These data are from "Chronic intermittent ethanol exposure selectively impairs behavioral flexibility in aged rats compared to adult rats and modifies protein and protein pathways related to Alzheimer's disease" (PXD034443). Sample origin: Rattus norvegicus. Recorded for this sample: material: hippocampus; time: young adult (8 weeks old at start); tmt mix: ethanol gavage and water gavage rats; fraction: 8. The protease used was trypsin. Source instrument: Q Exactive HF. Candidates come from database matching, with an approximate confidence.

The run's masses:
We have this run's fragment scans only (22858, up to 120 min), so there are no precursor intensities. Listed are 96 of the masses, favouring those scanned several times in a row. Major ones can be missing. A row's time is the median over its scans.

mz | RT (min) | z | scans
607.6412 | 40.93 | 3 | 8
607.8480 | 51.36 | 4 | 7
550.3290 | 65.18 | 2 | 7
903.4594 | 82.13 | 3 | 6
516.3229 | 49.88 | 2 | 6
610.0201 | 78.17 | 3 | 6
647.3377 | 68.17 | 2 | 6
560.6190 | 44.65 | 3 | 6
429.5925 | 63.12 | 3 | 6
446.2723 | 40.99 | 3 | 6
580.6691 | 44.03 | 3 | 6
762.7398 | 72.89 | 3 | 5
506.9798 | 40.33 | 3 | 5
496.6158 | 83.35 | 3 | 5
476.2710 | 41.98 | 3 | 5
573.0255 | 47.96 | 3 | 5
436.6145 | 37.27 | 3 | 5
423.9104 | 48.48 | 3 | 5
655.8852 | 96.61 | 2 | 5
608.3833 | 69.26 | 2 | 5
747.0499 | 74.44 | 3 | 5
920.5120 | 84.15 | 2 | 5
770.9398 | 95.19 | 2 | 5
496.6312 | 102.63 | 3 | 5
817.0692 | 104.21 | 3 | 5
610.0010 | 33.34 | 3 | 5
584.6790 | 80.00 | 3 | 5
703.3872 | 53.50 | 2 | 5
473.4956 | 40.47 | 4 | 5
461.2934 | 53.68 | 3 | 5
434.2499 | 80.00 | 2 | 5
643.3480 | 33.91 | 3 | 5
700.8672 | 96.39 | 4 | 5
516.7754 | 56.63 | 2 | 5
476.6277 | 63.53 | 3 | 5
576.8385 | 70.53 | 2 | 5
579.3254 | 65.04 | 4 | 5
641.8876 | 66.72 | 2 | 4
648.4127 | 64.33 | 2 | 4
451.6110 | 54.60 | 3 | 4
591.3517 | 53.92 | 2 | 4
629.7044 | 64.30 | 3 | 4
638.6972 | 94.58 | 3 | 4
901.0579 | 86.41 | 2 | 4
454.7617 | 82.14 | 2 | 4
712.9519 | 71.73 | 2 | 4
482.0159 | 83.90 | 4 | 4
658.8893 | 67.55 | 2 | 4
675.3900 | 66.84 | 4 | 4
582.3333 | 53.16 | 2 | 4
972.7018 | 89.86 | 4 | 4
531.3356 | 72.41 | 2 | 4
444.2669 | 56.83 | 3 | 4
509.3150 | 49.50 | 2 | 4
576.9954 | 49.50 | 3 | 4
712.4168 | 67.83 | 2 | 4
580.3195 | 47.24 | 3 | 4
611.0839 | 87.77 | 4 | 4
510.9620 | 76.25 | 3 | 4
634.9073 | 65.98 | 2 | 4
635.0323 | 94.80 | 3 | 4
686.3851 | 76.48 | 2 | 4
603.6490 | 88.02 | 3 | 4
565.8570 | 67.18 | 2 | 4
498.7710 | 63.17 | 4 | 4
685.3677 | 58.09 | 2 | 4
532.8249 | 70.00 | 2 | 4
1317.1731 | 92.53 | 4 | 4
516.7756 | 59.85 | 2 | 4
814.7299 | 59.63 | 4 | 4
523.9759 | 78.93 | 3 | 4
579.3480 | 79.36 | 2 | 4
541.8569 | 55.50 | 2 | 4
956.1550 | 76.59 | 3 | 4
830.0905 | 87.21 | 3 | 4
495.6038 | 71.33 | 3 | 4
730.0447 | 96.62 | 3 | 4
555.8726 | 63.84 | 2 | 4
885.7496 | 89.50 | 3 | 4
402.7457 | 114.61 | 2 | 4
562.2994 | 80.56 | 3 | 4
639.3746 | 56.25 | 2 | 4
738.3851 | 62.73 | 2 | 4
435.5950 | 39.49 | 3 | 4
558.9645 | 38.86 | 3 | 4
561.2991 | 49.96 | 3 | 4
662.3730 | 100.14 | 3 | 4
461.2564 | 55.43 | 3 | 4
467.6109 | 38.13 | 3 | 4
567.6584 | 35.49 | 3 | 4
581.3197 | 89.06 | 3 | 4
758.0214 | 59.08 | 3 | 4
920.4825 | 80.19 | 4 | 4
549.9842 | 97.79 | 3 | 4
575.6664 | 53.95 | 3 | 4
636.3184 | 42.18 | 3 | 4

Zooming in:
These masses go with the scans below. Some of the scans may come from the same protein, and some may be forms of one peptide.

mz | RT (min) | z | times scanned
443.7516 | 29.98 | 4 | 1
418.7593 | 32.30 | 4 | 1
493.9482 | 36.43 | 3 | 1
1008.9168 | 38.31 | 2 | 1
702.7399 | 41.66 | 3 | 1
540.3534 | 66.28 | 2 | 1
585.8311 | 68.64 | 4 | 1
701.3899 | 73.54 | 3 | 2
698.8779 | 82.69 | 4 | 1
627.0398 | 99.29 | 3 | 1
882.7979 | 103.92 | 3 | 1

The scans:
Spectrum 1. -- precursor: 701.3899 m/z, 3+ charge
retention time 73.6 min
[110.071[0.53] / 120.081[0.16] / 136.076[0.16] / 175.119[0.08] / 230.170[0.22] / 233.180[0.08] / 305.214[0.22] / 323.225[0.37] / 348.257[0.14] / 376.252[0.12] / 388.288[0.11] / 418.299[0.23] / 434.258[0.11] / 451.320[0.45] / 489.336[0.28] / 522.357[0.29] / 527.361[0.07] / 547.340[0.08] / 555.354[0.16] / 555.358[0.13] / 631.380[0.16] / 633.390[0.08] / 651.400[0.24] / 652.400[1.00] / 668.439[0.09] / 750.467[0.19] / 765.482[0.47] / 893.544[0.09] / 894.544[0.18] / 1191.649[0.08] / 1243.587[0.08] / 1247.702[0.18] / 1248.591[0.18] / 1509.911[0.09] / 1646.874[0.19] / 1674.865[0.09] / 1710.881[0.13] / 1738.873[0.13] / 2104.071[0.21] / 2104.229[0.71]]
Identified fragments: 451.320 (y1+ +K[+304.2071]), 522.357 (y2+ +A), 651.400 (y3+ +E), 750.467 (y4+ +V), 376.252 (b1+ +[+304.2071]-A), 489.336 (b2+ +L), 652.400 (b3+ +Y), 765.482 (b4+ +I), 893.544 (b5+ +Q), 633.390 (y3-H2O+), 348.257 (a1+), 136.076 (Imm-Y), 305.214 (intact tag)
Proposed sequence: [+304.2071]-ALYIQANNC[+57.0215]VEAK[+304.2071] - 99%

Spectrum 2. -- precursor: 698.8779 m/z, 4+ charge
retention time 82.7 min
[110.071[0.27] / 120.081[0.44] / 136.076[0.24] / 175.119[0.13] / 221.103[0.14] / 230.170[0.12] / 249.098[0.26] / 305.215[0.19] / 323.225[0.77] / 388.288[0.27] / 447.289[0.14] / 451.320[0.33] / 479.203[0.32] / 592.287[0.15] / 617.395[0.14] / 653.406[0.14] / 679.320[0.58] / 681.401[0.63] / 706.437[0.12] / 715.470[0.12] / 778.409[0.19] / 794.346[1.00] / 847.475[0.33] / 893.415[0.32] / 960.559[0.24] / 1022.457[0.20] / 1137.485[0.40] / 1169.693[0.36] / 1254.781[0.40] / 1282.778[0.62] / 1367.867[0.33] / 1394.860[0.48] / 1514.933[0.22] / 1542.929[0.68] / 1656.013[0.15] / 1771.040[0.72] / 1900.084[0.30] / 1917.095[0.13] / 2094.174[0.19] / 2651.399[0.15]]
Identified fragments: 175.119 (y1+ +R), 479.203 (y4+ +C[+57.0215]GS), 592.287 (y5+ +L), 679.320 (y6+ +S), 794.346 (y7+ +D), 893.415 (y8+ +V), 1022.457 (y9+ +E), 1137.485 (y10+ +D), 1169.693 (b5+), 1282.778 (b6+ +I), 1542.929 (b8+ +IF), 1656.013 (b9+ +I), 1771.040 (b10+ +D), 1900.084 (b11+ +E), 1254.781 (a6+), 1514.933 (a8+), 617.395 (int K[+304.2071]PS), 110.071 (Imm-H), 120.081 (Imm-F), 305.215 (intact tag)
Proposed sequence: [+304.2071]-Q[-17.0265]HK[+304.2071]PSIIFIDEVDSLC[+57.0215]GSR - 65%; or anything else - 35%

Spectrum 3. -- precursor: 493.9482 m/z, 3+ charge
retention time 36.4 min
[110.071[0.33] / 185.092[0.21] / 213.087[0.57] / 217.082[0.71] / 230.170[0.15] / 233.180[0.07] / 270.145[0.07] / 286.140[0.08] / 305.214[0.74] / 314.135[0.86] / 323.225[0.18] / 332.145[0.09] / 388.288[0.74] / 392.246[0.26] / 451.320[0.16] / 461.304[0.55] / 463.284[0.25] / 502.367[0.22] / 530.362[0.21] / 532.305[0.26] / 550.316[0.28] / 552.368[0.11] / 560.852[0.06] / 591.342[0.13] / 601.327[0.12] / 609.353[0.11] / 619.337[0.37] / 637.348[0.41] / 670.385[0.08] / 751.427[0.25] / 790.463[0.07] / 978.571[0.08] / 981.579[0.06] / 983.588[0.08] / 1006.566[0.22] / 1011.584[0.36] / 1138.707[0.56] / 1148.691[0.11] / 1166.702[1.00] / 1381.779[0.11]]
Identified fragments: 451.320 (y1+ +K[+304.2071]), 392.246 (b1+ +[+304.2071]-S), 463.284 (b2+ +A), 550.316 (b3+ +S), 532.305 (b3-H2O+), 305.214 (intact tag)
Proposed sequence: [+304.2071]-SASTSAGYK[+304.2071] - 55%; or [+304.2071]-SASSTAGYK[+304.2071] - 5%; or anything else - 40%

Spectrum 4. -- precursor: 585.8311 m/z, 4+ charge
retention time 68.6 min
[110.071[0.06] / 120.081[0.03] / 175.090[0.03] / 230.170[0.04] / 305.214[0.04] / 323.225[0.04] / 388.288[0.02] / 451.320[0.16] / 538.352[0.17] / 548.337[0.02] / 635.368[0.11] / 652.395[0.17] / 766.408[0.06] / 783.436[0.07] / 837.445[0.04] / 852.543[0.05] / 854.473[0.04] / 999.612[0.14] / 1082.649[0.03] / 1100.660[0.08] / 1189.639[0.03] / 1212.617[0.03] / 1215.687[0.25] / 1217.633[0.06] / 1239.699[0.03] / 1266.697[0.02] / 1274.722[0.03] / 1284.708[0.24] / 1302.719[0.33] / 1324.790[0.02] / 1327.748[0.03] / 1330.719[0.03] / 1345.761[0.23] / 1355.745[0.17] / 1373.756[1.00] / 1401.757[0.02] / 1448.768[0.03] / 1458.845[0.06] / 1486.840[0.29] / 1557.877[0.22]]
Identified fragments: 451.320 (y1+ +K[+304.2071]), 538.352 (y2+ +S), 652.395 (y3+ +N), 783.436 (y4+ +M), 854.473 (y5+ +A), 852.543 (b2+ +[+304.2071]-DK[+304.2071]), 999.612 (b3+ +F), 1100.660 (b4+ +T), 1215.687 (b5+ +D), 1302.719 (b6+ +S), 1373.756 (b7+ +A), 1486.840 (b8+ +I), 1557.877 (b9+ +A), 635.368 (y3-NH3+), 766.408 (y4-NH3+), 837.445 (y5-NH3+), 1082.649 (b4-H2O+), 1284.708 (b6-H2O+), 1355.745 (b7-H2O+), 1274.722 (a6+), 1345.761 (a7+), 1458.845 (a8+), 120.081 (Imm-F), 305.214 (intact tag)
Proposed sequence: [+304.2071]-DK[+304.2071]FTDSAIAMNSK[+304.2071] - 99%

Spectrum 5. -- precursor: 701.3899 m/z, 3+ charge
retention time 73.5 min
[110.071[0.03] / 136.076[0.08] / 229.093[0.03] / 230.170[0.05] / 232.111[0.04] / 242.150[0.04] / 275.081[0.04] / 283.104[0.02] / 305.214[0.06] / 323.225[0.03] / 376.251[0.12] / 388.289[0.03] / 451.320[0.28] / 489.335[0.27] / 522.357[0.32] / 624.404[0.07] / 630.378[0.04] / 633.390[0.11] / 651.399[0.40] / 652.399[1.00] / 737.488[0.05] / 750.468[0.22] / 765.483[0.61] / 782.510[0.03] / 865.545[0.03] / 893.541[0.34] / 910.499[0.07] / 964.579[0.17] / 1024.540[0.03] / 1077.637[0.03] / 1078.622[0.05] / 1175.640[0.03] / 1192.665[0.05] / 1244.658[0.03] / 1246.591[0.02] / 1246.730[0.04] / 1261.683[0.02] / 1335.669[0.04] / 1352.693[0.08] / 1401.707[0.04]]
The same precursor as scan 1 and at about the same time. Shared peaks include scan 1's b2+, b3+, b4+, b5+, y1+, y2+, y3+ and y4+.
Identified fragments: 451.320 (y1+ +K[+304.2071]), 522.357 (y2+ +A), 651.399 (y3+ +E), 750.468 (y4+ +V), 910.499 (y5+ +C[+57.0215]), 1024.540 (y6+ +N), 376.251 (b1+ +[+304.2071]-A), 489.335 (b2+ +L), 652.399 (b3+ +Y), 765.483 (b4+ +I), 893.541 (b5+ +Q), 964.579 (b6+ +A), 1078.622 (b7+ +N), 1192.665 (b8+ +N), 1352.693 (b9+ +C[+57.0215]), 633.390 (y3-H2O+), 1175.640 (b8-NH3+), 1335.669 (b9-NH3+), 624.404 (a3+), 737.488 (a4+), 865.545 (a5+), 229.093 (int NN), 242.150 (int IQ), 275.081 (int NC[+57.0215]), 136.076 (Imm-Y), 305.214 (intact tag)
Proposed sequence: [+304.2071]-ALYIQANNC[+57.0215]VEAK[+304.2071] - 99%

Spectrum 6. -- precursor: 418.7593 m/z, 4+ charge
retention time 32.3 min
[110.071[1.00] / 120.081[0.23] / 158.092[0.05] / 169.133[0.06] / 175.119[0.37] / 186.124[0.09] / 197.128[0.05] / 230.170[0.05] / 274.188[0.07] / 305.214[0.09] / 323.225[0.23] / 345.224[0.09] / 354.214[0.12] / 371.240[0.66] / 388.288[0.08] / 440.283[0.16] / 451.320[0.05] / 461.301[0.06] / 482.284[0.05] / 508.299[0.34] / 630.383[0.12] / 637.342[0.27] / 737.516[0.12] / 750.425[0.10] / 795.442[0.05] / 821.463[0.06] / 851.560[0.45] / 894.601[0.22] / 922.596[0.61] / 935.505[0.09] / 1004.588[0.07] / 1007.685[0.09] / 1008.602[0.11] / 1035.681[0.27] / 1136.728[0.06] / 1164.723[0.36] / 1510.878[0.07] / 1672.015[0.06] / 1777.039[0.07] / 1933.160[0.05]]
Identified fragments: 175.119 (y1+ +R), 274.188 (y2+ +V), 371.240 (y3+ +P), 186.124 (y3++), 508.299 (y4+ +H), 637.342 (y5+ +E), 750.425 (y6+ +I), 821.463 (y7+ +A), 935.505 (y8+ +N), 737.516 (b1+ +[+304.2071]-K[+304.2071]), 851.560 (b2+ +N), 922.596 (b3+ +A), 1035.681 (b4+ +I), 1164.723 (b5+ +E), 158.092 (y1-NH3+), 354.214 (y3-NH3+), 894.601 (a3+), 1007.685 (a4+), 1136.728 (a5+), 1672.015 (precursor+), 169.133 (int PV-CO), 197.128 (int PV), 110.071 (Imm-H), 305.214 (intact tag)
Proposed sequence: [+304.2071]-K[+304.2071]NAIEHPVR - 99%

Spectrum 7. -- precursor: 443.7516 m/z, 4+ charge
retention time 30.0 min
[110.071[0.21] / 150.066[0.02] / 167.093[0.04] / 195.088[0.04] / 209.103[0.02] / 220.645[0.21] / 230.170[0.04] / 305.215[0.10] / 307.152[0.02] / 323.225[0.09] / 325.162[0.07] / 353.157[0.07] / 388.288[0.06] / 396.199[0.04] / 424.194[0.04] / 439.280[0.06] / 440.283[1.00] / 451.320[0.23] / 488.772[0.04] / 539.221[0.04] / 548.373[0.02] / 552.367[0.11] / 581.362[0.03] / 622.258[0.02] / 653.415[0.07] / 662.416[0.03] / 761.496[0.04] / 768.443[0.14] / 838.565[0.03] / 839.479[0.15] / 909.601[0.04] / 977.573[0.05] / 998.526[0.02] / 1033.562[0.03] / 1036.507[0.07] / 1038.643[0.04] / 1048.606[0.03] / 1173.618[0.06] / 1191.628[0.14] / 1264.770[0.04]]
Identified fragments: 451.320 (y1+ +K[+304.2071]), 552.367 (y2+ +T), 653.415 (y3+ +T), 768.443 (y4+ +D), 839.479 (y5+ +A), 488.772 (y6++ +H), 1033.562 (y7+ +G), 1191.628 (y9+ +GT), 581.362 (b2+ +[+304.2071]-YI), 1173.618 (y9-H2O+), 440.283 (a1+), 167.093 (int GH-CO), 195.088 (int GH), 209.103 (int HA), 353.157 (int GTGH), 110.071 (Imm-H), 305.215 (intact tag)
Proposed sequence: [+304.2071]-YIGTGHADTTK[+304.2071] - 99%

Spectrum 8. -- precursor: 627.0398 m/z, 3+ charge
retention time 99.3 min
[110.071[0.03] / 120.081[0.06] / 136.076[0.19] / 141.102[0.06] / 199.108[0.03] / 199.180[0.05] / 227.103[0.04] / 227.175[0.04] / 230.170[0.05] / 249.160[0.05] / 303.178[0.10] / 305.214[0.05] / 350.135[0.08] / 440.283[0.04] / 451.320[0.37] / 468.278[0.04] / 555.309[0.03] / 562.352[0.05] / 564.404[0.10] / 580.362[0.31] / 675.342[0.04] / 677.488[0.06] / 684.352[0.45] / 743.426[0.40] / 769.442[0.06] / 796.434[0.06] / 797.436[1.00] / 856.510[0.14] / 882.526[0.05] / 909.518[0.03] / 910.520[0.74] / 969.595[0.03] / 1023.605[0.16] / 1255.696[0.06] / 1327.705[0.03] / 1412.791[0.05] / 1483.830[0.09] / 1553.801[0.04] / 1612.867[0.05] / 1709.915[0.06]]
Identified fragments: 451.320 (y1+ +K[+304.2071]), 580.362 (y2+ +E), 743.426 (y3+ +Y), 856.510 (y4+ +L), 969.595 (y5+ +I), 468.278 (b1+ +[+304.2071]-Y), 555.309 (b2+ +S), 684.352 (b3+ +E), 797.436 (b4+ +L), 910.520 (b5+ +I), 1023.605 (b6+ +I), 562.352 (y2-H2O+), 440.283 (a1+), 769.442 (a4+), 882.526 (a5+), 199.180 (int LI-CO), 227.175 (int LI), 136.076 (Imm-Y), 305.214 (intact tag)
Proposed sequence: [+304.2071]-YSELIILYEK[+304.2071] - 99%

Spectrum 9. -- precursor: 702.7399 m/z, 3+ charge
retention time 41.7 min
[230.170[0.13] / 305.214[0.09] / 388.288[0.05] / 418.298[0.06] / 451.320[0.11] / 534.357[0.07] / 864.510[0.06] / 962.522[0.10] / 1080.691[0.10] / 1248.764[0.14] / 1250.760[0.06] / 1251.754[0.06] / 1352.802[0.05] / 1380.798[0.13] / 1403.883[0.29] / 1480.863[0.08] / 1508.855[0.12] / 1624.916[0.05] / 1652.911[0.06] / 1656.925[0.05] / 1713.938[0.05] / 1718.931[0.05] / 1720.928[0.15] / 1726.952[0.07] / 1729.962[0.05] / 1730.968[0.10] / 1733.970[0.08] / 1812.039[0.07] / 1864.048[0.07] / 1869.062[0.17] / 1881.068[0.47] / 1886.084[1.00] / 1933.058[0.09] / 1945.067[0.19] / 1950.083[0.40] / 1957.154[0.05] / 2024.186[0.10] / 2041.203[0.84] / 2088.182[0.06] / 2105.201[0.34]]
Identified fragments: 451.320 (y1+ +K[+304.2071]), 418.298 (b1+ +[+304.2071]-L), 1080.691 (b4+ +K[+304.2071]TE), 1251.754 (b6+ +GN), 1380.798 (b7+ +E), 1508.855 (b8+ +Q), 534.357 (y2-CH4SO+), 962.522 (y6-CH4SO+), 1624.916 (y9-CH4SO+), 1352.802 (a7+), 1480.863 (a8+), 305.214 (intact tag)
Proposed sequence: [+304.2071]-LK[+304.2071]TEGNEQM[+15.9949]K[+304.2071] - 90%

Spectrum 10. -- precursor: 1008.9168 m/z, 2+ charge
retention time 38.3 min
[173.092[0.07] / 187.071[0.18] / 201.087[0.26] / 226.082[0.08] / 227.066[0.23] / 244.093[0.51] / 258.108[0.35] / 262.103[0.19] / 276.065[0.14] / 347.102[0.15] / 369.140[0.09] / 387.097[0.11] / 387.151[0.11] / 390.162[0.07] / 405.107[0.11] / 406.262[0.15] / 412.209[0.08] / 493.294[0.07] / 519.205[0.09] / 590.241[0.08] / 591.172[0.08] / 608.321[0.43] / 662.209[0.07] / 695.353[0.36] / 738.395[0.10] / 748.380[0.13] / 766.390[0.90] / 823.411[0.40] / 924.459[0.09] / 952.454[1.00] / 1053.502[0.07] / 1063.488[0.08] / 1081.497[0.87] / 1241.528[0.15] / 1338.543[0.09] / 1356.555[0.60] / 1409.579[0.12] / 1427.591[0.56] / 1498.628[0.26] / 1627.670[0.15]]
Identified fragments: 262.103 (y2+ +EN), 390.162 (y4+ +GA), 519.205 (y5+ +E), 590.241 (y6+ +A), 406.262 (b1+ +[+304.2071]-T), 493.294 (b2+ +S), 608.321 (b3+ +D), 695.353 (b4+ +S), 766.390 (b5+ +A), 823.411 (b6+ +G), 952.454 (b7+ +E), 1081.497 (b8+ +E), 1241.528 (b9+ +C[+57.0215]), 1356.555 (b10+ +D), 1427.591 (b11+ +A), 1498.628 (b12+ +A), 1627.670 (b13+ +E), 244.093 (y2-H2O+), 748.380 (b5-H2O+), 1063.488 (b8-H2O+), 1338.543 (b10-H2O+), 1409.579 (b11-H2O+), 738.395 (a5+), 924.459 (a7+), 1053.502 (a8+), 173.092 (int AE-CO), 187.071 (int GE), 201.087 (int AE), 258.108 (int AGE), 276.065 (int C[+57.0215]D), 347.102 (int C[+57.0215]DA), 387.097 (int EC[+57.0215]D-H2O), 387.151 (int AGEE), 405.107 (int EC[+57.0215]D)
Proposed sequence: [+304.2071]-TSDSAGEEC[+57.0215]DAAEGAEN - 99%

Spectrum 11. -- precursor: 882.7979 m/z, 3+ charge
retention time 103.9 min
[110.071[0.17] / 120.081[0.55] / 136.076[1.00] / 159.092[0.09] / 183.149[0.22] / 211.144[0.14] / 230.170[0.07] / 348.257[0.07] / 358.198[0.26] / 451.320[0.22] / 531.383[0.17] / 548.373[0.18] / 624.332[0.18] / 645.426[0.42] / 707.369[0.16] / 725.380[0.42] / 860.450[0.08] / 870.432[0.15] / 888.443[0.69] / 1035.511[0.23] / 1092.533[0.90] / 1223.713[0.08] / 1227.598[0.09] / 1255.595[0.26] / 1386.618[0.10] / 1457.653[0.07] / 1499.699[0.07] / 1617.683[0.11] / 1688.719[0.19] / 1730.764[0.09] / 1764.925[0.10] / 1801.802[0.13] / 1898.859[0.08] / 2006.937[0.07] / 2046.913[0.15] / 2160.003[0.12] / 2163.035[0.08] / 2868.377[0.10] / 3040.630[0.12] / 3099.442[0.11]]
Identified fragments: 451.320 (y1+ +K[+304.2071]), 548.373 (y2+ +P), 645.426 (y3+ +P), 531.383 (b2+ +[+304.2071]-LI), 120.081 (Imm-F), 136.076 (Imm-Y), 159.092 (Imm-W)
Proposed sequence: [+304.2071]-LIPYTSVEDFDWC[+57.0215]APPK[+304.2071] - 90%

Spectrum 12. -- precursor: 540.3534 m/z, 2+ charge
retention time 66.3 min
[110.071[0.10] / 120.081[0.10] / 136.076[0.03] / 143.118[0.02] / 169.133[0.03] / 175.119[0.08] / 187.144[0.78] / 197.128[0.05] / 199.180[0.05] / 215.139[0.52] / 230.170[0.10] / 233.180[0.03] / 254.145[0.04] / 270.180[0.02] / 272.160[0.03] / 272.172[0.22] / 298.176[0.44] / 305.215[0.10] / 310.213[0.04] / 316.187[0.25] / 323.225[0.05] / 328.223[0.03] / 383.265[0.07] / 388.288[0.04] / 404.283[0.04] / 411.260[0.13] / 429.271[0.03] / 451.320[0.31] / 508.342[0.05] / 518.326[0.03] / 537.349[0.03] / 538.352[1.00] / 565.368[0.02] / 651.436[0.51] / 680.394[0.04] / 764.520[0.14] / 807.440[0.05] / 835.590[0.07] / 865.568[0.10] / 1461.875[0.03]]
Identified fragments: 451.320 (y1+ +K[+304.2071]), 538.352 (y2+ +S), 651.436 (y3+ +I), 764.520 (y4+ +L), 865.568 (y5+ +T), 215.139 (b2+ +TL), 316.187 (b3+ +T), 429.271 (b4+ +L), 197.128 (b2-H2O+), 298.176 (b3-H2O+), 411.260 (b4-H2O+), 187.144 (a2+), 310.213 (int LTL-H2O), 328.223 (int LTL), 305.215 (intact tag)
Proposed sequence: TLTLISK[+304.2071] - 50%; or TLTLLSK[+304.2071] - 50%

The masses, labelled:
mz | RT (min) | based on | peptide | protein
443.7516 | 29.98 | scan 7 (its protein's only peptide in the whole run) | [+304.2071]-YIGTGHADTTK[+304.2071] | Sf3b5 (rests on one peptide)
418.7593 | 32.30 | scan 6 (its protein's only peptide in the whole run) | [+304.2071]-K[+304.2071]NAIEHPVR | Tm9sf2 (rests on one peptide)
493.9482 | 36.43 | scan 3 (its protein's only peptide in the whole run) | [+304.2071]-SASTSAGYK[+304.2071] (uncertain) | RCG20404 (A6JGP8), if the peptide is right (rests on one peptide)
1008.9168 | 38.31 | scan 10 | [+304.2071]-TSDSAGEEC[+57.0215]DAAEGAEN | Ywhaq
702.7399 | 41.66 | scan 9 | [+304.2071]-LK[+304.2071]TEGNEQM[+15.9949]K[+304.2071] | Sgta
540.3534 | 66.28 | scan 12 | TLTLISK[+304.2071] (I or L uncertain) | Rasa3 (or a close relative)
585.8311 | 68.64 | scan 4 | [+304.2071]-DK[+304.2071]FTDSAIAMNSK[+304.2071] | Atxn2l
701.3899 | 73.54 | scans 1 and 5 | [+304.2071]-ALYIQANNC[+57.0215]VEAK[+304.2071] | Rasa3
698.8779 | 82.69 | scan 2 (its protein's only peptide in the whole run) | [+304.2071]-Q[-17.0265]HK[+304.2071]PSIIFIDEVDSLC[+57.0215]GSR (uncertain) | Vps4a, if the peptide is right (rests on one peptide)
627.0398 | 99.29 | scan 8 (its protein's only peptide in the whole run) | [+304.2071]-YSELIILYEK[+304.2071] | Vps39 (rests on one peptide)
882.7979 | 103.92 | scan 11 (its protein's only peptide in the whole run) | [+304.2071]-LIPYTSVEDFDWC[+57.0215]APPK[+304.2071] | Smchd1 (rests on one peptide)

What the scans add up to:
- Scans 1, 5 and 12: 2 peptides of Ras GTPase-activating protein 3 (Rasa3, Q9QYJ2). These scans cover residues 511-517 and 654-666 of its 834 residues. 1 of the peptides could also come from a close relative.